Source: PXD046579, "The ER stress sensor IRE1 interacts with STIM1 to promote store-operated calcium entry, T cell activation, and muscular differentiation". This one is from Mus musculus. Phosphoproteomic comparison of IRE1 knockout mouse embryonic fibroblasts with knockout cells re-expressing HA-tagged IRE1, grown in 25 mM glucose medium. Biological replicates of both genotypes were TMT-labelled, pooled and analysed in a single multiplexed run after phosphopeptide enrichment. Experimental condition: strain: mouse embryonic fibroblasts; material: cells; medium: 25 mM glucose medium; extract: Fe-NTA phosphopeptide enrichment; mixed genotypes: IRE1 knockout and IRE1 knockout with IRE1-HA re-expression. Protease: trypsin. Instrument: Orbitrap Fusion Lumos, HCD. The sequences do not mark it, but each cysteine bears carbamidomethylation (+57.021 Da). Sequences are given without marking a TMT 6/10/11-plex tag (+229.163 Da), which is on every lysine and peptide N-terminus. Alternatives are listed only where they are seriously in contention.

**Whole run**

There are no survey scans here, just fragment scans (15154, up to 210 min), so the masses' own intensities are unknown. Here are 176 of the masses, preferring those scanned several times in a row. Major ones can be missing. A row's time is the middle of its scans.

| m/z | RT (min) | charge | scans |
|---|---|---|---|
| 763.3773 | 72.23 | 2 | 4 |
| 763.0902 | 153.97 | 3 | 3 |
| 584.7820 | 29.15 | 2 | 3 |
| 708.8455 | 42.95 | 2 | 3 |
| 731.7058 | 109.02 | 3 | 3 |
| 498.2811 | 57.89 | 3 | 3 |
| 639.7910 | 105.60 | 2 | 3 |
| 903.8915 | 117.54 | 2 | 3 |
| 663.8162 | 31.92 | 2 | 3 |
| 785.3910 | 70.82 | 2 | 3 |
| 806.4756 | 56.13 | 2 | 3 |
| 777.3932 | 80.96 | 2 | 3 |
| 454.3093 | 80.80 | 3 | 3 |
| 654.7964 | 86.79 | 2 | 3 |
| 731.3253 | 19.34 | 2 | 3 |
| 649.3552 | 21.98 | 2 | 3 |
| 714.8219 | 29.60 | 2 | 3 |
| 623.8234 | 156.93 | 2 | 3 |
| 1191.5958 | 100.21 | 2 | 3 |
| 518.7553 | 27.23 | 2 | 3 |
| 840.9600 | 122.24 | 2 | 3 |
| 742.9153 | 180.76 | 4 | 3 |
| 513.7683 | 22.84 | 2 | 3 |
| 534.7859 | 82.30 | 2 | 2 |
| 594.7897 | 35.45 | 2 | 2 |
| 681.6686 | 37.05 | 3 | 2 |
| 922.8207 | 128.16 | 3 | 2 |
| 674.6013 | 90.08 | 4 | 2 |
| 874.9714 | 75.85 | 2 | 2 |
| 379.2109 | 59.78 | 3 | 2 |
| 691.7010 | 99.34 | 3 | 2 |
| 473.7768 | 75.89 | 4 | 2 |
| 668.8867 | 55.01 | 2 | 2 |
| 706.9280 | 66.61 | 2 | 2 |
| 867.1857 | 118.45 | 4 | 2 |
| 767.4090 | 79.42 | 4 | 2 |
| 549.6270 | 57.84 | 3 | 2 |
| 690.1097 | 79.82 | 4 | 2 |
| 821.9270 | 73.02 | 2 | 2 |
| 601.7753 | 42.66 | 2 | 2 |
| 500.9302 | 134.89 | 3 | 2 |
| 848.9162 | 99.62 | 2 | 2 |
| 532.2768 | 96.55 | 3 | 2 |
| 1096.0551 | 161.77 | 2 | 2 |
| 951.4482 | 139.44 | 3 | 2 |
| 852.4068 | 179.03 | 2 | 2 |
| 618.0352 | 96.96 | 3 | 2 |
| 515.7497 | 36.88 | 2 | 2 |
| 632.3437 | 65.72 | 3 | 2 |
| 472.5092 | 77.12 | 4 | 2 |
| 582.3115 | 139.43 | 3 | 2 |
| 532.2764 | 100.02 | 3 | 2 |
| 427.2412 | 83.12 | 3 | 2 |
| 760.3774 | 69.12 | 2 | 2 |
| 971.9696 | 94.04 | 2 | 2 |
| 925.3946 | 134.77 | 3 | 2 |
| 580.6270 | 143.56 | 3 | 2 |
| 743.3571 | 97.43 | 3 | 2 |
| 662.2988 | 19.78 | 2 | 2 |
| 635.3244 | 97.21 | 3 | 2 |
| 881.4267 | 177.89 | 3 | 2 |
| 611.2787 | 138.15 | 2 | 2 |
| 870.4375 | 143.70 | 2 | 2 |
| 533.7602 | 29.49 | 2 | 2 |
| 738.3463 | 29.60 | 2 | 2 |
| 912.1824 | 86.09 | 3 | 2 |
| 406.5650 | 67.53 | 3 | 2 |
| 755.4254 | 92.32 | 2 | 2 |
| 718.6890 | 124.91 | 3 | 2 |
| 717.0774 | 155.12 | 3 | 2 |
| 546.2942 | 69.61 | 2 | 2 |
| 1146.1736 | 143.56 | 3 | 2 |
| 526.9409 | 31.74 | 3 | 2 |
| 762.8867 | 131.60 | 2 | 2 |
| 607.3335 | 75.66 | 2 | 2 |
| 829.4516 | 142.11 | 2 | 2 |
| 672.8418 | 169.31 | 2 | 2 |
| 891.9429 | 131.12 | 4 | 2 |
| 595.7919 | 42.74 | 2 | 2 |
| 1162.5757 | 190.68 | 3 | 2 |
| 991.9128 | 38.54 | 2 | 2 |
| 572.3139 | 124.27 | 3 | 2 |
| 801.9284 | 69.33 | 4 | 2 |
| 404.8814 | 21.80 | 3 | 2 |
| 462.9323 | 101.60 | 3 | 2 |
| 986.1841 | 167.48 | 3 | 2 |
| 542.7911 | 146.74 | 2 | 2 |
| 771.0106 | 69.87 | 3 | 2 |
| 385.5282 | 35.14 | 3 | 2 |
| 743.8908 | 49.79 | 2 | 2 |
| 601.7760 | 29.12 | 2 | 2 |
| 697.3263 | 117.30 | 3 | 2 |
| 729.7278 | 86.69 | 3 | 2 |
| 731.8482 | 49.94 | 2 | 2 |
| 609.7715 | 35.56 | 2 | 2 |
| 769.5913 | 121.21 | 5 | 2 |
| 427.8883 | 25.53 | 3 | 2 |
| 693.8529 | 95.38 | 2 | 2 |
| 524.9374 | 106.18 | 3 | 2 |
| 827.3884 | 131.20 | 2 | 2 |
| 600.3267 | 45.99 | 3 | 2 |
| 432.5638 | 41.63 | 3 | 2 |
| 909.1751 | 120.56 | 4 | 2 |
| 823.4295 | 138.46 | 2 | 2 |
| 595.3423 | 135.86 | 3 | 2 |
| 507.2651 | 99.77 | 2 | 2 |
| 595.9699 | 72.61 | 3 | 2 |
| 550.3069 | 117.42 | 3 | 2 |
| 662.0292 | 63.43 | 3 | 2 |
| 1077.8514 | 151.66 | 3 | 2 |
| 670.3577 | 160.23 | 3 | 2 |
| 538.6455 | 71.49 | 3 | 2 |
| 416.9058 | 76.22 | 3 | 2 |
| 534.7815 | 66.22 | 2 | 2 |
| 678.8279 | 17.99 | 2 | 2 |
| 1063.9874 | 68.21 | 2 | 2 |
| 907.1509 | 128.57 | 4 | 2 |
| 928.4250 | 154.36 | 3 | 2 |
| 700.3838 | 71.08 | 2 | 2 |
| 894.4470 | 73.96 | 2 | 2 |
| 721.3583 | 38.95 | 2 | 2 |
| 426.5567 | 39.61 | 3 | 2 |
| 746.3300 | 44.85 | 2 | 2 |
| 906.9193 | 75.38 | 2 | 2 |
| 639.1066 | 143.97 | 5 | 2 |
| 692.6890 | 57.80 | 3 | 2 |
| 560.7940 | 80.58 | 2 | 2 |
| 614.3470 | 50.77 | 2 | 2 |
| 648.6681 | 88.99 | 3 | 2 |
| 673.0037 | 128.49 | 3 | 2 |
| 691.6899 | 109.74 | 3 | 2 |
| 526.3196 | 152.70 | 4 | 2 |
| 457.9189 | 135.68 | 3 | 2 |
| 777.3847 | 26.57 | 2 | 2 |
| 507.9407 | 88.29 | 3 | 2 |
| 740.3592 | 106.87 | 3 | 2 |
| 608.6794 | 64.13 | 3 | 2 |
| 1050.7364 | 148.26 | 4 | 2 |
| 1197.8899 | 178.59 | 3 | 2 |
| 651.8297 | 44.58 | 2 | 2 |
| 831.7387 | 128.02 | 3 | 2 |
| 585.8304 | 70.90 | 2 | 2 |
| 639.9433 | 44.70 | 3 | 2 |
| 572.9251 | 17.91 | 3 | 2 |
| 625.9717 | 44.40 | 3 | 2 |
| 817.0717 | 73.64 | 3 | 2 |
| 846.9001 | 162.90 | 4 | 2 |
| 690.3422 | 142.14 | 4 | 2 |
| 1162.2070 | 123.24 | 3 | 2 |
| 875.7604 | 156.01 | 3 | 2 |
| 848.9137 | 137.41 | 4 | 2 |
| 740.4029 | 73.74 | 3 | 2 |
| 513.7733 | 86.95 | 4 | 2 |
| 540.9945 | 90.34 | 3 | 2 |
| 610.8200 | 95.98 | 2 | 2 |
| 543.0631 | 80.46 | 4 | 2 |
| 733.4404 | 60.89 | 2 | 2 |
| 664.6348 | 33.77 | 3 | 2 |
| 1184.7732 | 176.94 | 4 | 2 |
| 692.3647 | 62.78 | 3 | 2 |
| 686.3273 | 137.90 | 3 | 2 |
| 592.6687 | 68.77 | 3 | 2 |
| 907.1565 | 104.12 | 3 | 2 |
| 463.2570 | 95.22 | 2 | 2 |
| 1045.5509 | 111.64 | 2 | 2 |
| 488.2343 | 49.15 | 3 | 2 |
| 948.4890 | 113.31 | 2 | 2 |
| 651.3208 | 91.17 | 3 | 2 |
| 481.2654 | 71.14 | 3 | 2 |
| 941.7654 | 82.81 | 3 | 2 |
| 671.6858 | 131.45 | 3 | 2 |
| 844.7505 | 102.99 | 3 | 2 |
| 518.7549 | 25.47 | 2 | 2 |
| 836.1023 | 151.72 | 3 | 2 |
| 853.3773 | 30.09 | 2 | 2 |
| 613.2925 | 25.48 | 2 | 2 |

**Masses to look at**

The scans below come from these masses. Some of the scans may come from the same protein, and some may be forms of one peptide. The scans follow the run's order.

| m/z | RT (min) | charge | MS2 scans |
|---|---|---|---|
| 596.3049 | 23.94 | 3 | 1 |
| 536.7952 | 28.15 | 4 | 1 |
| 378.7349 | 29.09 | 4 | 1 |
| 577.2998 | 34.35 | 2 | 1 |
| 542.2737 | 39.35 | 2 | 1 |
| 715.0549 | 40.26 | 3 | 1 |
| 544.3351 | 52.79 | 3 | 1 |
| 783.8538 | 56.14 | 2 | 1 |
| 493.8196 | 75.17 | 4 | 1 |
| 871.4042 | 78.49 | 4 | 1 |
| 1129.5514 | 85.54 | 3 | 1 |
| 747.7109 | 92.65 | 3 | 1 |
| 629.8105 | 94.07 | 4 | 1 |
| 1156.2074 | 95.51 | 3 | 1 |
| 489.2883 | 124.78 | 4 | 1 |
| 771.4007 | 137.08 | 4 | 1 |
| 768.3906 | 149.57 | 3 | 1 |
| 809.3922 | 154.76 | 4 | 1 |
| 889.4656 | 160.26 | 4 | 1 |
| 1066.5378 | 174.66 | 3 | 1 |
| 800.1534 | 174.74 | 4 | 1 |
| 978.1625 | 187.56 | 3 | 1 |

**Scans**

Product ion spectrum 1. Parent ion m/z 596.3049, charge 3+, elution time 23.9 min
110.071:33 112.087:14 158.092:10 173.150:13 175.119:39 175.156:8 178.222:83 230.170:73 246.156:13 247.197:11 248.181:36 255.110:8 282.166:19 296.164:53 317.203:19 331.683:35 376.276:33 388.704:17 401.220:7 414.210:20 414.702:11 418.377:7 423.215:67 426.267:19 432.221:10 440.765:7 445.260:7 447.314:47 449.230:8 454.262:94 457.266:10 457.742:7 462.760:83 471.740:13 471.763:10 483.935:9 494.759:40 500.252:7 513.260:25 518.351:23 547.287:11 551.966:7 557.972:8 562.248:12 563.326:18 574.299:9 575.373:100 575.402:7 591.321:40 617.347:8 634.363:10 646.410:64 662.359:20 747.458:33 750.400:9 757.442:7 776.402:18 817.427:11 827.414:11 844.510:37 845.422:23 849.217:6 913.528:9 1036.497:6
Marked peaks: {"575.373": "y4", "454.262": "b2", "230.170": "tag ion", "423.215": "b6-98^2", "646.410": "y5", "296.164": "b3^2", "447.314": "y2", "591.321": "b3", "844.510": "y7", "331.683": "b4^2", "110.071": "H immonium", "747.458": "y6", "376.276": "y1", "518.351": "y3", "845.422": "b6-98", "662.359": "b4", "426.267": "a2", "317.203": "b1", "563.326": "a3", "776.402": "b5", "388.704": "b5^2", "471.740": "b7-98^2", "562.248": "b8-18^2", "457.266": "y8-98^2", "634.363": "a4", "913.528": "y8-98"}
Call: SHHANS(+79.97)PTAGAAK (confident)

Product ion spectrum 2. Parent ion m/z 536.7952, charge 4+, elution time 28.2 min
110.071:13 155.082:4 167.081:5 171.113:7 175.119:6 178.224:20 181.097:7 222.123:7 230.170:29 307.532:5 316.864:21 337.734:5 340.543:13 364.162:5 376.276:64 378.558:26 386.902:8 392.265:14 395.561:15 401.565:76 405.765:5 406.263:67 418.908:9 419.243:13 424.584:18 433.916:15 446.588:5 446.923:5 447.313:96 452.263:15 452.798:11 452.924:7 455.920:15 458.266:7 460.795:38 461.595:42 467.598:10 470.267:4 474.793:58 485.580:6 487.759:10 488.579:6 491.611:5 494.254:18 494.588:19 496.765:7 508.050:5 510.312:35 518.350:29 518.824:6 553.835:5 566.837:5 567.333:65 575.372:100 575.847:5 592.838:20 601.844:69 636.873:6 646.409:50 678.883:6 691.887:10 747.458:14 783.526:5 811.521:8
Against scan 1, this peptide measures about 357.26 Da heavier. The peaks in common include scan 1's y1, y2, y3, y4, y5 and y6. Shifted by that mass, divided by the ion's charge: that scan's b2 to 811.521 (b3 here), b3^2 to 474.793 (b4^2 here), b4^2 to 510.312 (b5^2 here), b5^2 to 567.333 (b6^2 here).
Marked peaks: {"575.372": "y4", "447.313": "y2", "601.844": "b7-98^2", "406.263": "b3^2", "567.333": "b6^2", "376.276": "y1", "474.793": "b4^2", "646.409": "y5", "510.312": "b5^2", "518.350": "y3", "230.170": "tag ion", "378.558": "b6^3", "316.864": "b4^3", "747.458": "y6", "110.071": "H immonium", "340.543": "b5^3", "811.521": "b3", "337.734": "b2^2", "783.526": "a3"}
Call: KSHHANS(+79.97)PTAGAAK (confident)

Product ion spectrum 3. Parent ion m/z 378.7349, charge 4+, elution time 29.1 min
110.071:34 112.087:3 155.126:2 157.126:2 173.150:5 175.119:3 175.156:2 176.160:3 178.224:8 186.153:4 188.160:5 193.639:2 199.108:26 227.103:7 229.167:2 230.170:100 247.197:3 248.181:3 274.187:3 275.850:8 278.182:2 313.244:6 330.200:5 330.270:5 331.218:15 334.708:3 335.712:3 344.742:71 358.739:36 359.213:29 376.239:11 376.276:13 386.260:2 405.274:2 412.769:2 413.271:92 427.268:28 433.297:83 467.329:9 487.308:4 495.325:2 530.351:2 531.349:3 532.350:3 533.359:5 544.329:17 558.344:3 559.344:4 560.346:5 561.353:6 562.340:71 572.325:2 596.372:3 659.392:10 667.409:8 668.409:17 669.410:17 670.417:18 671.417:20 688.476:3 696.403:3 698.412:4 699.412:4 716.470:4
Marked peaks: {"230.170": "tag ion", "433.297": "y2", "562.340": "y3", "358.739": "b2^2", "110.071": "H immonium", "359.213": "b1", "427.268": "b3^2", "544.329": "y3-18", "331.218": "a1", "376.276": "y1", "659.392": "y4", "330.200": "y4^2", "716.470": "b2", "688.476": "a2"}
Call: EKHPEGK (confident)

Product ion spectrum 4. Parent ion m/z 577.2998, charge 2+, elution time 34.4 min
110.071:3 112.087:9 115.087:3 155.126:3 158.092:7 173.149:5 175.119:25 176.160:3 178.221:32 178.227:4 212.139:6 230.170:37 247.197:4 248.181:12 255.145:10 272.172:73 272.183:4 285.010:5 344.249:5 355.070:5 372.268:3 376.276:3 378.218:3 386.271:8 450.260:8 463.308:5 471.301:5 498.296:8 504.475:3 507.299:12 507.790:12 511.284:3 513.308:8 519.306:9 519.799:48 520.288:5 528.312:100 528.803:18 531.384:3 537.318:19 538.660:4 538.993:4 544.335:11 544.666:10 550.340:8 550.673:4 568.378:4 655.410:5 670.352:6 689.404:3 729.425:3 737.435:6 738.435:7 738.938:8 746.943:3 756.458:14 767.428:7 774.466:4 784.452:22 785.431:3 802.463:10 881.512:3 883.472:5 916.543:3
Marked peaks: {"528.312": "p-98^2", "272.172": "y2", "230.170": "tag ion", "175.119": "y1", "784.452": "b5-98", "255.145": "y2-17", "112.087": "R-17 immonium", "386.271": "b1", "158.092": "y1-17", "670.352": "y6-98", "655.410": "b4-98", "568.378": "b3-18", "881.512": "b6-98"}
Call: RLSS(+79.97)EPR (tentative) / RLS(+79.97)SEPR (tentative)
These differ only in where the modification sits.

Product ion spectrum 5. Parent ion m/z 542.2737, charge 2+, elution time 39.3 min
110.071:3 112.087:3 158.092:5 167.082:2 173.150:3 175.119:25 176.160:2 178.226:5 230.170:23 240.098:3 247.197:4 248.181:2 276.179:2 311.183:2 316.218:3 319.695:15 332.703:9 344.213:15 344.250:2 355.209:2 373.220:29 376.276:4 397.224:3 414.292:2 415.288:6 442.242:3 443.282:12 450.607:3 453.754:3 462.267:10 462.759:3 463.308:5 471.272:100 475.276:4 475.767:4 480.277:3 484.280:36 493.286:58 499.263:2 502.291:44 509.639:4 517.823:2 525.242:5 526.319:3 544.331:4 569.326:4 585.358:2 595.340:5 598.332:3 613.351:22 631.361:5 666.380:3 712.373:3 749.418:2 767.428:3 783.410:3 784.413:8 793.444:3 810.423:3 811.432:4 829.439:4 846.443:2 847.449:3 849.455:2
Marked peaks: {"493.286": "p-98^2", "373.220": "y3", "175.119": "y1", "230.170": "tag ion", "613.351": "b4-98", "344.213": "b1", "443.282": "b2", "415.288": "a2", "158.092": "y1-17", "544.331": "b3", "526.319": "b3-18", "316.218": "a1", "442.242": "y4-98", "112.087": "R-17 immonium", "355.209": "y3-18"}
Call: NVTS(+79.97)PTR (fairly confident)

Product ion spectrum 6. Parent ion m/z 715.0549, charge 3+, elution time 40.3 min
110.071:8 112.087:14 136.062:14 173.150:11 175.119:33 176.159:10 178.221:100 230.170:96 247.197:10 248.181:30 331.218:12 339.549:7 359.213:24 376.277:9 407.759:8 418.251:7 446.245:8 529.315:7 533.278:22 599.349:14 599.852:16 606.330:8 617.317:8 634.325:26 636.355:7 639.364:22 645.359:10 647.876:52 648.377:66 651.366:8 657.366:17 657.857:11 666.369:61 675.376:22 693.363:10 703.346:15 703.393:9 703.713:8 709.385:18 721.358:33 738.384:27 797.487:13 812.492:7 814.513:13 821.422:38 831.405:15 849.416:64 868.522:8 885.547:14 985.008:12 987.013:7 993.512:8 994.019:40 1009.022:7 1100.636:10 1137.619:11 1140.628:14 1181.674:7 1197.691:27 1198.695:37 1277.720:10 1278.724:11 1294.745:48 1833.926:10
Marked peaks: {"230.170": "tag ion", "648.377": "y10^2+i", "849.416": "b6", "647.876": "y10^2", "1294.745": "y10", "821.422": "a6", "1198.695": "y9+i", "175.119": "y1", "721.358": "b5", "1197.691": "y9", "634.325": "b4", "359.213": "b1", "533.278": "b3", "639.364": "y10-17^2", "709.385": "p-17^3", "599.852": "y9^2+i", "703.346": "b5-18", "831.405": "b6-18", "885.547": "y6", "599.349": "y9^2", "112.087": "R-17 immonium", "814.513": "y5", "797.487": "y5-17", "331.218": "a1", "1278.724": "y10-17+i", "693.363": "a5", "1277.720": "y10-17", "1100.636": "y8", "703.393": "y11-17^2", "407.759": "y5^2", "446.245": "b2", "868.522": "y6-17", "606.330": "a4", "418.251": "a2"}
Call: ESSTSQPPSQAGPQKR (confident)

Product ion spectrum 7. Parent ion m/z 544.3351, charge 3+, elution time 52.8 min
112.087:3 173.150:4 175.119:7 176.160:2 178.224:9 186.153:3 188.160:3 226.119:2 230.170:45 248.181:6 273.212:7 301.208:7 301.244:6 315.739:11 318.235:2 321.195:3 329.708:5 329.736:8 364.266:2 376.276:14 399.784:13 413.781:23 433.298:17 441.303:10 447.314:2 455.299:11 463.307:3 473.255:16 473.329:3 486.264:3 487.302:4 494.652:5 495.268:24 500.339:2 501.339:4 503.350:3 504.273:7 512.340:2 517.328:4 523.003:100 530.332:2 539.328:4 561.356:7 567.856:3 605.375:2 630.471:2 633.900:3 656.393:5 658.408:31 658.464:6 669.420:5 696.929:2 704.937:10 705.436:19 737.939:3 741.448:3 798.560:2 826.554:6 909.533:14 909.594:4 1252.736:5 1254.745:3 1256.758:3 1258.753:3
Marked peaks: {"523.003": "p-64^3", "230.170": "tag ion", "658.408": "y4", "413.781": "b4^2", "433.298": "y2", "909.533": "y7-64", "376.276": "y1", "329.736": "b2^2", "561.356": "y3", "273.212": "a1", "301.208": "b1", "658.464": "b2", "826.554": "b4", "329.708": "y4^2", "487.302": "b5^2", "909.594": "b5-64", "741.448": "y5-64", "321.195": "y4-17^2", "630.471": "a2", "798.560": "a4"}
Call: AKPAM(+15.99)PQGK (confident)

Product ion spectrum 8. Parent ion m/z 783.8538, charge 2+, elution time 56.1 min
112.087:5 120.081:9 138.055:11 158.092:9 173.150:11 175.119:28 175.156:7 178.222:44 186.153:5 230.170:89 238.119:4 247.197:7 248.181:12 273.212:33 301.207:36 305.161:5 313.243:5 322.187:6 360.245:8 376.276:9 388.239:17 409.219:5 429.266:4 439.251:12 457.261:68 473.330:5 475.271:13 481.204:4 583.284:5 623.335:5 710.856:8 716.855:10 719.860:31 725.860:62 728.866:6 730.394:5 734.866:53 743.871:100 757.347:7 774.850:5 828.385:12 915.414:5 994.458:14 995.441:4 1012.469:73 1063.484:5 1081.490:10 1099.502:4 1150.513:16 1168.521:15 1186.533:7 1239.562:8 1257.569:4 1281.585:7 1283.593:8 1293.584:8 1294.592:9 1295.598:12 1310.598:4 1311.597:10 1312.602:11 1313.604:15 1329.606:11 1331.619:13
Marked peaks: {"230.170": "tag ion", "1012.469": "y10", "457.261": "b3-98", "734.866": "p-98^2", "301.207": "b1", "273.212": "a1", "175.119": "y1", "388.239": "b2", "1168.521": "y12-98", "994.458": "y10-18", "828.385": "y8", "1081.490": "y11-98", "158.092": "y1-17", "120.081": "F immonium", "360.245": "a2", "757.347": "y7", "322.187": "y2", "305.161": "y2-17", "409.219": "y3", "915.414": "y9", "774.850": "p-18^2", "583.284": "y5", "112.087": "R-17 immonium", "995.441": "y10-17"}
Call: ASS(+79.97)PSASSSSSFR (confident)

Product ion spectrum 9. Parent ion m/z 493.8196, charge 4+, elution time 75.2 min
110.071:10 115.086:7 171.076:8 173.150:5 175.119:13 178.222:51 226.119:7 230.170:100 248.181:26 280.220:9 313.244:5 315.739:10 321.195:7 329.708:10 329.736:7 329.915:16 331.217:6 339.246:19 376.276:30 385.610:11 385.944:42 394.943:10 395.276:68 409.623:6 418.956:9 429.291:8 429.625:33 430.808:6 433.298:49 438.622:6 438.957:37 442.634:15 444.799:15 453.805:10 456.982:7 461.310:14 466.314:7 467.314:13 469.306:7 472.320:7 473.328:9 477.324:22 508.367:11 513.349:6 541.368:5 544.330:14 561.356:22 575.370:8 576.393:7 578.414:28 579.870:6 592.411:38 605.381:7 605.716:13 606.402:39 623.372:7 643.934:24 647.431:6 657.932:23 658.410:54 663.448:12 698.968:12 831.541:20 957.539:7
Compared with scan 7, the neutral mass is about 341.27 Da heavier. Shared peaks include that scan's y1, y2, y3, y4 and y4^2. Moved by the same mass, divided by the ion's charge: that scan's b5^2 to 657.932 (b6^2 here).
Marked peaks: {"230.170": "tag ion", "395.276": "b5^3", "658.410": "y4", "433.298": "y2", "592.411": "b5^2", "438.957": "b6^3", "376.276": "y1", "657.932": "b6^2", "561.356": "y3", "339.246": "b3^3", "544.330": "y3-17", "508.367": "b3^2", "329.708": "y4^2", "329.736": "b2^2", "957.539": "y7", "321.195": "y4-17^2"}
Call: KAKPAMPQGK (confident)

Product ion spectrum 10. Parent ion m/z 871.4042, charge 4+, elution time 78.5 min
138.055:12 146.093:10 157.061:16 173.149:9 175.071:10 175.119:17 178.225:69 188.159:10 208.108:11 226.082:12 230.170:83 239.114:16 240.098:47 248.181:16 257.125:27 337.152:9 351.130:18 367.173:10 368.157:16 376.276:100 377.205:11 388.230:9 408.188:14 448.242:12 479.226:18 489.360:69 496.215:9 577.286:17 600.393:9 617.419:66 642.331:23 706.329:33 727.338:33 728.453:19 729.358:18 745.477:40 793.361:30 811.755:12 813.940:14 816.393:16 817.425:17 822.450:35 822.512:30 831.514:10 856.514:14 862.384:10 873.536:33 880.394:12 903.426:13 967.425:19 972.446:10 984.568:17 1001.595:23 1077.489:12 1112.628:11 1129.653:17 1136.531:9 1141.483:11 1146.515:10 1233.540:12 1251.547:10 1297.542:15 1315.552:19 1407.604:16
Marked peaks: {"376.276": "y1", "230.170": "tag ion", "489.360": "y2", "617.419": "y3", "745.477": "y4", "706.329": "b4", "727.338": "y25^4", "873.536": "y5", "793.361": "b5", "257.125": "int QQ", "642.331": "b4-64", "1001.595": "y6", "728.453": "y4-17", "967.425": "b7", "1315.552": "b11", "729.358": "b5-64", "1129.653": "y7", "984.568": "y6-17", "577.286": "b3", "816.393": "b6-64", "157.061": "int SS-18", "1297.542": "b11-18", "813.940": "y12-18^2", "856.514": "y5-17", "903.426": "b7-64", "880.394": "b6", "1077.489": "b9-64", "448.242": "b2", "1112.628": "y7-17", "377.205": "b1", "1141.483": "b9", "1251.547": "b11-64", "862.384": "b6-18", "175.071": "int SS", "600.393": "y3-17"}
Call: M(+15.99)AEESSSSSSSSS(+79.97)PTAATSQQQQQQQLK (tentative) / M(+15.99)AEESSSSSSSSSPTAATS(+79.97)QQQQQQQLK (doubtful) / M(+15.99)AEESSSSSSSSSPTAAT(+79.97)SQQQQQQQLK (doubtful) / M(+15.99)AEESSSSSSSSSPT(+79.97)AATSQQQQQQQLK (doubtful)
These differ only in where the modification sits.

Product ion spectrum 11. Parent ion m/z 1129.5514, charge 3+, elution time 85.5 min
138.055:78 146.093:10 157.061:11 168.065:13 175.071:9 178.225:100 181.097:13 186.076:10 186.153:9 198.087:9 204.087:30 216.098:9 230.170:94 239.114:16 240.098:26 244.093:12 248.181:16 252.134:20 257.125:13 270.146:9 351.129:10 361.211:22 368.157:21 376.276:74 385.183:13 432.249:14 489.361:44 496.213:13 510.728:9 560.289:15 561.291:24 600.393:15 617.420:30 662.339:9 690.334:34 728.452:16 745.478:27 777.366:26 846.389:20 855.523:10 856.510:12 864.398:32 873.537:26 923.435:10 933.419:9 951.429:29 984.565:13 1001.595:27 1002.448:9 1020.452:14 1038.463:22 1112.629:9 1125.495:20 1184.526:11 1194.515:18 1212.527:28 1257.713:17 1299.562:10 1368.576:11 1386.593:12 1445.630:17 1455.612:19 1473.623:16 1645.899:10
Marked peaks: {"230.170": "tag ion", "376.276": "y1", "489.361": "y2", "690.334": "b4", "864.398": "b6", "617.420": "y3", "951.429": "b7", "1212.527": "b10", "1001.595": "y6", "745.478": "y4", "873.537": "y5", "777.366": "b5", "561.291": "b3", "1038.463": "b8", "361.211": "b1", "846.389": "b6-18", "1125.495": "b9", "252.134": "int PTA-18", "1455.612": "b13-18", "1194.515": "b10-18", "1445.630": "a13", "1257.713": "y8", "1473.623": "b13", "728.452": "y4-17", "600.393": "y3-17", "432.249": "b2", "1020.452": "b8-18", "385.183": "int QQQ", "257.125": "int QQ", "984.565": "y6-17", "1386.593": "b12", "856.510": "y5-17", "1368.576": "b12-18", "157.061": "int SS-18", "1184.526": "a10", "923.435": "a7", "1299.562": "b11", "662.339": "a4", "1112.629": "y7-17", "198.087": "int SQ-18", "933.419": "b7-18", "270.146": "int PTA", "175.071": "int SS", "216.098": "int SQ"}
Call: MAEESSSSSSSSSPTAATSQQQQQQQLK (confident)

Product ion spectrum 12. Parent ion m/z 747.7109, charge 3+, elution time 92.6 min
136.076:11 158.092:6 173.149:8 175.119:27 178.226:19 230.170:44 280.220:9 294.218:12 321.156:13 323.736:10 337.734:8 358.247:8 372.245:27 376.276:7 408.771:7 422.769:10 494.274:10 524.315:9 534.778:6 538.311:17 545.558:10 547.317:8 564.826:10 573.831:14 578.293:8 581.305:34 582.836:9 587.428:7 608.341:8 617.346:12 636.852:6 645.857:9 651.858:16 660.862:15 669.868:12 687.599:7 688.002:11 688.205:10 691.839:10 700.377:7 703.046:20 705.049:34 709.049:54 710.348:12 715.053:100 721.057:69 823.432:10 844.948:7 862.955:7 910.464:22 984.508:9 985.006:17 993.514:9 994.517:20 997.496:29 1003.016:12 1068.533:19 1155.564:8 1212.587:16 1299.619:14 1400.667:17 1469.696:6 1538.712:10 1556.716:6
Marked peaks: {"715.053": "p-98^3", "230.170": "tag ion", "581.305": "y5", "997.496": "y9", "175.119": "y1", "372.245": "b3-98^2", "910.464": "y8", "1068.533": "y10", "538.311": "b7-98^2", "1400.667": "y14", "1212.587": "y12", "660.862": "b10-98^2", "573.831": "b8-98^2", "1299.619": "y13", "321.156": "y2-17", "710.348": "y6", "617.346": "b9-98^2", "294.218": "b1^2", "136.076": "Y immonium", "823.432": "y7", "422.769": "b4-98^2", "494.274": "y4", "1155.564": "y11", "337.734": "b2^2", "587.428": "b1", "1469.696": "y15-98", "158.092": "y1-17", "1556.716": "y16-98"}
Call: KSS(+79.97)TSGSASSLESGVYR (fairly confident)

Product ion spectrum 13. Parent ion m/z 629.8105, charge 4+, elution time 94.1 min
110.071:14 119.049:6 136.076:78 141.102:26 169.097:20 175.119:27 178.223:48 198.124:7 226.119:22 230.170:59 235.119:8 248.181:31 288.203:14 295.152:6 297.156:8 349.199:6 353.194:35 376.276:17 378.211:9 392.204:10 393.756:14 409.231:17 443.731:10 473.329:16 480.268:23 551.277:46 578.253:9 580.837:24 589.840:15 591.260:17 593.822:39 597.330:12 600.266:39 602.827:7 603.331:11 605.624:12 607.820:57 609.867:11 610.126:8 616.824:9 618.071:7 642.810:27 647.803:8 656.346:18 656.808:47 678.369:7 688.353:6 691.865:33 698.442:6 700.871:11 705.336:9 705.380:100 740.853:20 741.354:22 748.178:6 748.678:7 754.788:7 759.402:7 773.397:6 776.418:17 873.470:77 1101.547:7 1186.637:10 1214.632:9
Marked peaks: {"705.380": "y6", "136.076": "Y immonium", "873.470": "y8", "230.170": "tag ion", "607.820": "b8-98^2", "656.808": "b8^2", "551.277": "b7-98^2", "600.266": "b7^2", "353.194": "y6^2", "691.865": "b10-98^2", "175.119": "y1", "141.102": "int PA-28", "480.268": "y4", "741.354": "b10^2+i", "226.119": "int PQ", "740.853": "b10^2", "169.097": "int PA", "656.346": "b9-98^2", "409.231": "y3", "776.418": "y7", "591.260": "b7-18^2", "110.071": "H immonium", "443.731": "b5-98^2", "392.204": "y3-17", "705.336": "b9^2", "378.211": "b4-98^2", "1214.632": "b8-98", "647.803": "b8-18^2", "297.156": "int APQ", "235.119": "int PH", "198.124": "int PQ-28", "1101.547": "b7-98", "773.397": "b11-98^2", "688.353": "y6-17", "295.152": "y2-17"}
Call: YRHS(+79.97)MTNLPAYPAPQAPHR (confident)

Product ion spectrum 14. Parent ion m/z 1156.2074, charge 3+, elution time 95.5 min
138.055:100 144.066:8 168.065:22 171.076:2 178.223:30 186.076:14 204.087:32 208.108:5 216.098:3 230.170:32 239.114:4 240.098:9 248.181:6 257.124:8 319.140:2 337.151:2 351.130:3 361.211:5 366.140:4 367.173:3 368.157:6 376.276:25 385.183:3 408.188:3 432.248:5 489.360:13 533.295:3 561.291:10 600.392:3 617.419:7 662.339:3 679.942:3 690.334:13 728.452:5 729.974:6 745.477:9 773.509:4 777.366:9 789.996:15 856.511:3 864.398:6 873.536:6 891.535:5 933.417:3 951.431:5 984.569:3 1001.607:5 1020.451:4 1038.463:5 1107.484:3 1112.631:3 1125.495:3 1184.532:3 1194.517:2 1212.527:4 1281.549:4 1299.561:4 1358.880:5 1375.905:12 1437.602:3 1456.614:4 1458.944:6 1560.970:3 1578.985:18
Relative to scan 11, the neutral mass is about 79.97 Da heavier. Shared peaks include scan 11's b9, b10, b11, y1, y2, y3, y4 and y5.
Marked peaks: {"230.170": "tag ion", "376.276": "y1", "489.360": "y2", "690.334": "b4", "561.291": "b3", "745.477": "y4", "777.366": "b5", "617.419": "y3", "864.398": "b6", "873.536": "y5", "728.452": "y4-17", "361.211": "b1", "432.248": "b2", "1038.463": "b8", "951.431": "b7", "1212.527": "b10", "1299.561": "b11", "1281.549": "b11-18", "1020.451": "b8-18", "600.392": "y3-17", "933.417": "b7-18", "1184.532": "a10", "385.183": "int QQQ", "856.511": "y5-17", "1125.495": "b9", "984.569": "y6-17", "662.339": "a4", "1112.631": "y7-17", "1107.484": "b9-18", "533.295": "a3", "1194.517": "b10-18"}
Call: MAEESSSSSSSSS(+79.97)PTAATSQQQQQQQLK (tentative) / MAEESSSSSSSSSPTAATS(+79.97)QQQQQQQLK (doubtful) / MAEESSSSSSSS(+79.97)SPTAATSQQQQQQQLK (doubtful) / MAEESSSSSSSSSPTAAT(+79.97)SQQQQQQQLK (doubtful)
These differ only in where the modification sits.

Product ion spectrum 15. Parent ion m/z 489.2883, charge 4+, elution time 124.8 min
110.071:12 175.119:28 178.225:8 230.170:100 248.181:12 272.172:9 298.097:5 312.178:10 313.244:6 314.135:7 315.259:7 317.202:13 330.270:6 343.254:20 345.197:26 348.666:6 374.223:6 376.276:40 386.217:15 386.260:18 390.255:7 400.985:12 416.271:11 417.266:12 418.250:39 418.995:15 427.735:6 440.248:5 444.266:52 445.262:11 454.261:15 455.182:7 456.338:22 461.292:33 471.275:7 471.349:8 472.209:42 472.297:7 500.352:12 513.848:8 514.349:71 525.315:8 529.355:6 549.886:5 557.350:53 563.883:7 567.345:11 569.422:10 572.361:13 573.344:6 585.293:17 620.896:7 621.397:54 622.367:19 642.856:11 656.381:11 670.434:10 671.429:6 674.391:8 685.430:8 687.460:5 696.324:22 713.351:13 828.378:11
Marked peaks: {"230.170": "tag ion", "514.349": "b5^2", "621.397": "b7^2", "557.350": "b3", "444.266": "b2", "472.209": "y3", "175.119": "y1", "345.197": "b1", "696.324": "y5-17", "585.293": "y4", "317.202": "a1", "713.351": "y5", "572.361": "int KVD", "110.071": "H immonium", "828.378": "y6", "642.856": "y8^2", "416.271": "a2", "312.178": "y2", "670.434": "b4", "471.349": "int IK", "685.430": "b8^2", "455.182": "y3-17", "563.883": "b6^2", "348.666": "y5-17^2", "529.355": "a3", "298.097": "int CH"}
Call: DVIIKVDQICHR (confident)

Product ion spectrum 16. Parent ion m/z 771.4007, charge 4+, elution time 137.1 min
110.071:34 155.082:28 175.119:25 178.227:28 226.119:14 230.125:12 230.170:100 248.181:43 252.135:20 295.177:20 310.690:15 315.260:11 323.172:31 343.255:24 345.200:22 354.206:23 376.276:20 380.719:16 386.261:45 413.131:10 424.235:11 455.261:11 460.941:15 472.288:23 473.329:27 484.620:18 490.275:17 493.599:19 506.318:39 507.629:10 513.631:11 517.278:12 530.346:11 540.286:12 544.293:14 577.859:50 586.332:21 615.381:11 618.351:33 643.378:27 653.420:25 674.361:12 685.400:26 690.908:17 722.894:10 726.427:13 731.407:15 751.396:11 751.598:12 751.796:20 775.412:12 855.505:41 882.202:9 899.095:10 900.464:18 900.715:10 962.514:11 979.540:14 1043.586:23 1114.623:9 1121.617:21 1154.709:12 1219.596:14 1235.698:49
Marked peaks: {"230.170": "tag ion", "577.859": "b6-98^2", "855.505": "y8", "110.071": "H immonium", "685.400": "y6", "175.119": "y1", "1043.586": "y10", "472.288": "y4", "586.332": "y5", "493.599": "b8^3", "690.908": "b8-98^2", "726.427": "b9-98^2", "1154.709": "b6-98", "517.278": "b9^3", "775.412": "b9^2", "455.261": "y4-17", "1114.623": "y11"}
Call: KLTFHS(+79.97)PEASCATASTGIVNPSIR (tentative) / KLT(+79.97)FHSPEASCATASTGIVNPSIR (doubtful)
These differ only in where the modification sits.

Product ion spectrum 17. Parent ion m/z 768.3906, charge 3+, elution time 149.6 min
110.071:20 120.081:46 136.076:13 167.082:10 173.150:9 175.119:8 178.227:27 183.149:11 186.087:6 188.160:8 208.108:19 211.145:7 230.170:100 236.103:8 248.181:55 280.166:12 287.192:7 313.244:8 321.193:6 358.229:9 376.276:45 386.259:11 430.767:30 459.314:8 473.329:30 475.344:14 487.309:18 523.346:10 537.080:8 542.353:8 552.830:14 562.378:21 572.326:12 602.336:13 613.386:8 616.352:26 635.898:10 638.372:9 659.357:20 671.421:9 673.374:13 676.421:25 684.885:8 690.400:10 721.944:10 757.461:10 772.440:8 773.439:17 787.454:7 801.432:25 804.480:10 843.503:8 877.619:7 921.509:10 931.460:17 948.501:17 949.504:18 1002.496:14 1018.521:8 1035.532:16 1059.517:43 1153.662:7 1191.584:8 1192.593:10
Marked peaks: {"230.170": "tag ion", "120.081": "F immonium", "376.276": "y1", "616.352": "b4", "676.421": "y4", "801.432": "b6", "562.378": "y3", "949.504": "b7+i", "487.309": "b3", "773.439": "a6", "948.501": "b7", "1035.532": "b8", "475.344": "y2", "673.374": "b5", "804.480": "y5", "1192.593": "b10-98+i", "459.314": "a3", "1191.584": "b10-98", "787.454": "y5-17", "287.192": "b1"}
Call: GSLEGQFSSS(+79.97)PIQNSVK (leaning) / GSLEGQFSS(+79.97)SPIQNSVK (doubtful)
These differ only in where the modification sits.

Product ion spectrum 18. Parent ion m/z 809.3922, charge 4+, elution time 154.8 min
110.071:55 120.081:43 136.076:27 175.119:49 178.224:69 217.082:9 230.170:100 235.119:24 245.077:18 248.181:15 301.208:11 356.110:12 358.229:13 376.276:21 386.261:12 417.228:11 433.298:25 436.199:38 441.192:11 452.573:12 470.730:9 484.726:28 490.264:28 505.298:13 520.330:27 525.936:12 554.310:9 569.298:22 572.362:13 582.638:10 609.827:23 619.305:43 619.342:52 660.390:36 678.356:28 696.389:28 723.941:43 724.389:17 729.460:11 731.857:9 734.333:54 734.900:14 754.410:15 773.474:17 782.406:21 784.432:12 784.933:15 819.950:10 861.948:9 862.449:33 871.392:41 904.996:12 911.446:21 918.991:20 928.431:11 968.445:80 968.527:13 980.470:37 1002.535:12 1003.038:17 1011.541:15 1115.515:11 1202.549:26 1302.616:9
Marked peaks: {"230.170": "tag ion", "968.445": "y8", "110.071": "H immonium", "734.333": "y6", "619.342": "b4", "175.119": "y1", "120.081": "F immonium", "619.305": "y5", "871.392": "y7", "436.199": "y7^2", "980.470": "b7-98", "490.264": "y4", "484.726": "y8^2", "136.076": "Y immonium", "1202.549": "y10", "235.119": "int PH", "782.406": "b5", "911.446": "b6", "245.077": "int DE", "754.410": "a5", "1011.541": "b16-98^2", "505.298": "b3", "358.229": "b2", "1115.515": "y9", "301.208": "b1", "861.948": "b13-98^2", "217.082": "int TD"}
Call: AGFNYES(+79.97)PSKGGSLVSFPHDEVTDR (fairly confident) / AGFNYESPSKGGS(+79.97)LVSFPHDEVTDR (doubtful)
These differ only in where the modification sits.

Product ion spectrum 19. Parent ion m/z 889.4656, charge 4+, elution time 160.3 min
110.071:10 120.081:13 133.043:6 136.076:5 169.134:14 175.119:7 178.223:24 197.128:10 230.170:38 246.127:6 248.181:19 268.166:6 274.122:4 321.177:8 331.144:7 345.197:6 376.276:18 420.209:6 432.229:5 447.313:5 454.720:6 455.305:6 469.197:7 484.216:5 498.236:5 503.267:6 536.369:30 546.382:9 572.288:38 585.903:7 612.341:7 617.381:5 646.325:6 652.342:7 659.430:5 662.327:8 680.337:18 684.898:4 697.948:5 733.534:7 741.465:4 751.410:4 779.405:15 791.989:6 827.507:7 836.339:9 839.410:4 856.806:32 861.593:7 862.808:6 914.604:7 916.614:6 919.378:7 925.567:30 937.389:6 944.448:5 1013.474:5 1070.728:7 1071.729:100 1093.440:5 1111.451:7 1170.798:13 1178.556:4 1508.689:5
Marked peaks: {"1071.729": "y5", "230.170": "tag ion", "572.288": "b4-98", "536.369": "y5^2", "925.567": "y13^2", "376.276": "y1", "169.134": "int VP-28", "120.081": "F immonium", "1170.798": "y6", "110.071": "H immonium", "197.128": "int VP", "836.339": "b6-18", "1111.451": "b9-18", "827.507": "y11^2", "331.144": "int CLG", "585.903": "y6^2", "861.593": "y3", "733.534": "y2", "345.197": "b1", "246.127": "int CL-28", "503.267": "b3", "268.166": "int PVA", "133.043": "C(cam) immonium", "791.989": "y10^2", "937.389": "b7-18", "617.381": "y13^3", "697.948": "y8^2", "944.448": "b8-98", "1508.689": "b13-98", "432.229": "b2", "741.465": "y9^2", "274.122": "int CL", "1178.556": "b10-98"}
Call: DSAS(+79.97)PSTSSFCLGVPVATSSHVPIQKK (confident)

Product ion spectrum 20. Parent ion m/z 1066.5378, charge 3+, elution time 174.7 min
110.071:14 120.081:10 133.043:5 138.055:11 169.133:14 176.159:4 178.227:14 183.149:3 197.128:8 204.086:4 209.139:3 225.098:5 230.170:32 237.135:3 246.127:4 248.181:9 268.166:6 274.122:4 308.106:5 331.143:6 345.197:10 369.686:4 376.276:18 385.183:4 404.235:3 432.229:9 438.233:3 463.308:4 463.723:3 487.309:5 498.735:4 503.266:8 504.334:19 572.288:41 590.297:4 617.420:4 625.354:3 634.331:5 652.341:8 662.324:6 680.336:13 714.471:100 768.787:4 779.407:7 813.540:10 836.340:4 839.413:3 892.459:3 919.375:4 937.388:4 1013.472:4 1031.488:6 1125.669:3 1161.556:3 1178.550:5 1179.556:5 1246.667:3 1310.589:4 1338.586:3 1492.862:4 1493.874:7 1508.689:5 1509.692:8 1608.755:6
Relative to scan 19, this peptide measures about 357.24 Da lighter. Recurring here: that scan's b1, b2, b3 and y1. Moved by the same mass: that scan's y5 to 714.471 (y4 here), y6 to 813.540 (y5 here).
Marked peaks: {"714.471": "y4", "572.288": "b4-98", "230.170": "tag ion", "504.334": "y2", "376.276": "y1", "110.071": "H immonium", "169.133": "int VP-28", "345.197": "b1", "120.081": "F immonium", "813.540": "y5", "432.229": "b2", "503.266": "b3", "1509.692": "b13-98+i", "197.128": "int VP", "331.143": "int CLG", "268.166": "int PVA", "1031.488": "b9-98", "225.098": "int SH", "1179.556": "b10-98+i", "487.309": "y2-17", "133.043": "C(cam) immonium", "1178.550": "b10-98", "308.106": "int FC", "1508.689": "b13-98", "617.420": "y3", "274.122": "int CL", "246.127": "int CL-28", "937.388": "b7-18", "836.340": "b6-18", "1492.862": "y12", "1338.586": "b11-98", "237.135": "int HV", "209.139": "int HV-28", "404.235": "a2"}
Call: DSAS(+79.97)PSTSSFCLGVPVATSSHVPIQK (leaning) / DSASPS(+79.97)TSSFCLGVPVATSSHVPIQK (doubtful)
These differ only in where the modification sits.

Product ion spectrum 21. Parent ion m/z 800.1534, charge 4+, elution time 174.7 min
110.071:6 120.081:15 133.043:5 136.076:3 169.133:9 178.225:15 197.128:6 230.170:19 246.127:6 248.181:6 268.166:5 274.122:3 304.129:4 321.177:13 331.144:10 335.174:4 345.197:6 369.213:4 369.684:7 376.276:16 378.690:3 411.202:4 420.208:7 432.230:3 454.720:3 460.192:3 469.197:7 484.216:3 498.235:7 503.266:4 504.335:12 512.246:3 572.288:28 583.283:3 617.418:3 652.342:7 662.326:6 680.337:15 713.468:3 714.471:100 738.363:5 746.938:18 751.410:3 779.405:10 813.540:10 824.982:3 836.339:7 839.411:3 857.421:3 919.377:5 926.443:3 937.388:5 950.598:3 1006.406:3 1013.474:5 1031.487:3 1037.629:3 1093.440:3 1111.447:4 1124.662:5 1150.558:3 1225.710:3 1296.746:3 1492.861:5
Compared with scan 19, this peptide measures about 357.25 Da lighter. Shared peaks include that scan's b1, b2, b3 and y1. Moved by the same mass, divided by the ion's charge: scan 19's y3 to 504.335 (y2 here), y5 to 714.471 (y4 here), y6 to 813.540 (y5 here), y13^2 to 746.938 (y12^2 here).
Marked peaks: {"714.471": "y4", "572.288": "b4-98", "230.170": "tag ion", "746.938": "y12^2", "376.276": "y1", "120.081": "F immonium", "504.335": "y2", "813.540": "y5", "331.144": "int CLG", "169.133": "int VP-28", "836.339": "b6-18", "110.071": "H immonium", "246.127": "int CL-28", "197.128": "int VP", "345.197": "b1", "1124.662": "y8", "1492.861": "y12", "268.166": "int PVA", "937.388": "b7-18", "133.043": "C(cam) immonium", "1111.447": "b9-18", "411.202": "int SSHV", "503.266": "b3", "369.213": "int PVAT", "857.421": "b7-98", "432.230": "b2", "617.418": "y3", "950.598": "y6", "1031.487": "b9-98", "1037.629": "y7", "1296.746": "y10", "274.122": "int CL", "824.982": "y14^2", "1225.710": "y9"}
Call: DSAS(+79.97)PSTSSFCLGVPVATSSHVPIQK (confident)

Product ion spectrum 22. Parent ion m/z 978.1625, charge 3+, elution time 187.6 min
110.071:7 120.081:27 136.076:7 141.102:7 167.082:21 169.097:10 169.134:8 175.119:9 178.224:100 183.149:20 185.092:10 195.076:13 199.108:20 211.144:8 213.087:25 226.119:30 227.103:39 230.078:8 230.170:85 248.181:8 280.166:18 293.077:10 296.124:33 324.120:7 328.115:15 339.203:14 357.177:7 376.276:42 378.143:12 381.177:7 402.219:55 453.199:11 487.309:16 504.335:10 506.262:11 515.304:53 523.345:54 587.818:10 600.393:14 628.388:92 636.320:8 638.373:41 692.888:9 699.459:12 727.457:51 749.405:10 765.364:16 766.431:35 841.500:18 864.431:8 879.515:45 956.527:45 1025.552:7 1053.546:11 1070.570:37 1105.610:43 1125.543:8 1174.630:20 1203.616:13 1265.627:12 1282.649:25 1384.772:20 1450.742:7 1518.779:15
Marked peaks: {"628.388": "b4", "230.170": "tag ion", "402.219": "b2", "523.345": "y2", "515.304": "b3", "727.457": "b5", "879.515": "y5", "956.527": "b7", "1105.610": "y7", "376.276": "y1", "638.373": "y3", "227.103": "int PE", "1070.570": "b8", "766.431": "y4", "120.081": "F immonium", "1282.649": "b10", "213.087": "int PD", "183.149": "int PL-28", "199.108": "int PE-28", "1174.630": "y8-98", "1384.772": "y10-98", "841.500": "b6", "487.309": "a3", "600.393": "a4", "378.143": "int PLS(+79.97)", "699.459": "a5", "1265.627": "b10-17", "1053.546": "b8-17", "749.405": "y4-17", "185.092": "int PD-28", "169.097": "int PA", "587.818": "y8-98^2", "692.888": "y10-98^2", "211.144": "int PL", "230.078": "int ND", "357.177": "int LQD", "381.177": "int PDPA", "1450.742": "b12", "141.102": "int PA-28"}
Call: GDLLVNDNPDPAPLS(+79.97)PELQDFK (confident)

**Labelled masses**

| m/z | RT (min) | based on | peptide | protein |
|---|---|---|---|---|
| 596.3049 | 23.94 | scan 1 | SHHANS(+79.97)PTAGAAK | Mapre2 |
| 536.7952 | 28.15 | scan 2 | KSHHANS(+79.97)PTAGAAK | Mapre2 |
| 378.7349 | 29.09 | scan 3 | EKHPEGK | Acly |
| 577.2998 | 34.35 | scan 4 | RLSS(+79.97)EPR (site uncertain) | Gtse1 |
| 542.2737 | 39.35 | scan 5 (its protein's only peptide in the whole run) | NVTS(+79.97)PTR | Btbd10 (rests on one peptide) |
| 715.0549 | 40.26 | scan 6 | ESSTSQPPSQAGPQKR | Gtse1 |
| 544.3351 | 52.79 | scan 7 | AKPAM(+15.99)PQGK | Acly |
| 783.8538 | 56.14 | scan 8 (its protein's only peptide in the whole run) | ASS(+79.97)PSASSSSSFR | Zc3h3 (rests on one peptide) |
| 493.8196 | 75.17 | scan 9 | KAKPAMPQGK | Acly |
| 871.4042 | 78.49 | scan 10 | M(+15.99)AEESSSSSSSSS(+79.97)PTAATSQQQQQQQLK (site uncertain) | Cul4b |
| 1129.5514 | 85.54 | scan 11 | MAEESSSSSSSSSPTAATSQQQQQQQLK | Cul4b |
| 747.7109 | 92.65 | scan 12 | KSS(+79.97)TSGSASSLESGVYR | Gtse1 |
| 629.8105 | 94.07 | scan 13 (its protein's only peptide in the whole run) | YRHS(+79.97)MTNLPAYPAPQAPHR | Dtx2 (rests on one peptide) |
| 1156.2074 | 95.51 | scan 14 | MAEESSSSSSSSS(+79.97)PTAATSQQQQQQQLK (site uncertain) | Cul4b |
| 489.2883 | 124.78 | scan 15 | DVIIKVDQICHR | Sae1 |
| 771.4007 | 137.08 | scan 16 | KLTFHS(+79.97)PEASCATASTGIVNPSIR (site uncertain) | Bora |
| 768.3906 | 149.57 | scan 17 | GSLEGQFSSS(+79.97)PIQNSVK (site uncertain) | Bora |
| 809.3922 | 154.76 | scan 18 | AGFNYES(+79.97)PSKGGSLVSFPHDEVTDR (site uncertain) | Trps1 |
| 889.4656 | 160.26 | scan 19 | DSAS(+79.97)PSTSSFCLGVPVATSSHVPIQKK | Cul4b |
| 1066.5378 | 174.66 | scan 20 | DSAS(+79.97)PSTSSFCLGVPVATSSHVPIQK (site uncertain) | Cul4b |
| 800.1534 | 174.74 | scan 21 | DSAS(+79.97)PSTSSFCLGVPVATSSHVPIQK | Cul4b |
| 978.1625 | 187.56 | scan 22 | GDLLVNDNPDPAPLS(+79.97)PELQDFK | Trps1 |

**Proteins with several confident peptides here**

- Scans 1 and 2: 2 peptides of Microtubule-associated protein RP/EB family member 2 (Mapre2, Q8R001). These scans cover residues 193-206 of its 326 residues.
- Scans 3, 7 and 9: 3 peptides of ATP-citrate synthase (Acly, Q91V92). These scans cover residues 330-336 and 469-478 of its 1091 residues.
- Scans 4, 6 and 12: 3 peptides of G2 and S phase-expressed protein 1 (Gtse1, Q8R080). These scans cover residues 198-213, 309-325 and 549-555 of its 741 residues.
- Scans 10, 11, 14, 19, 20 and 21: 3 peptides of Cullin-4B (Cul4b, A2A432). These scans cover residues 146-172 and 188-215 of its 970 residues.
- Scans 16 and 17: 2 peptides of Protein aurora borealis (Bora, Q8BS90). These scans cover residues 222-238 and 274-297 of its 525 residues.
- Scans 18 and 22: 2 peptides of Zinc finger transcription factor Trps1 (Trps1, Q925H1). These scans cover residues 84-108 and 202-223 of its 1281 residues.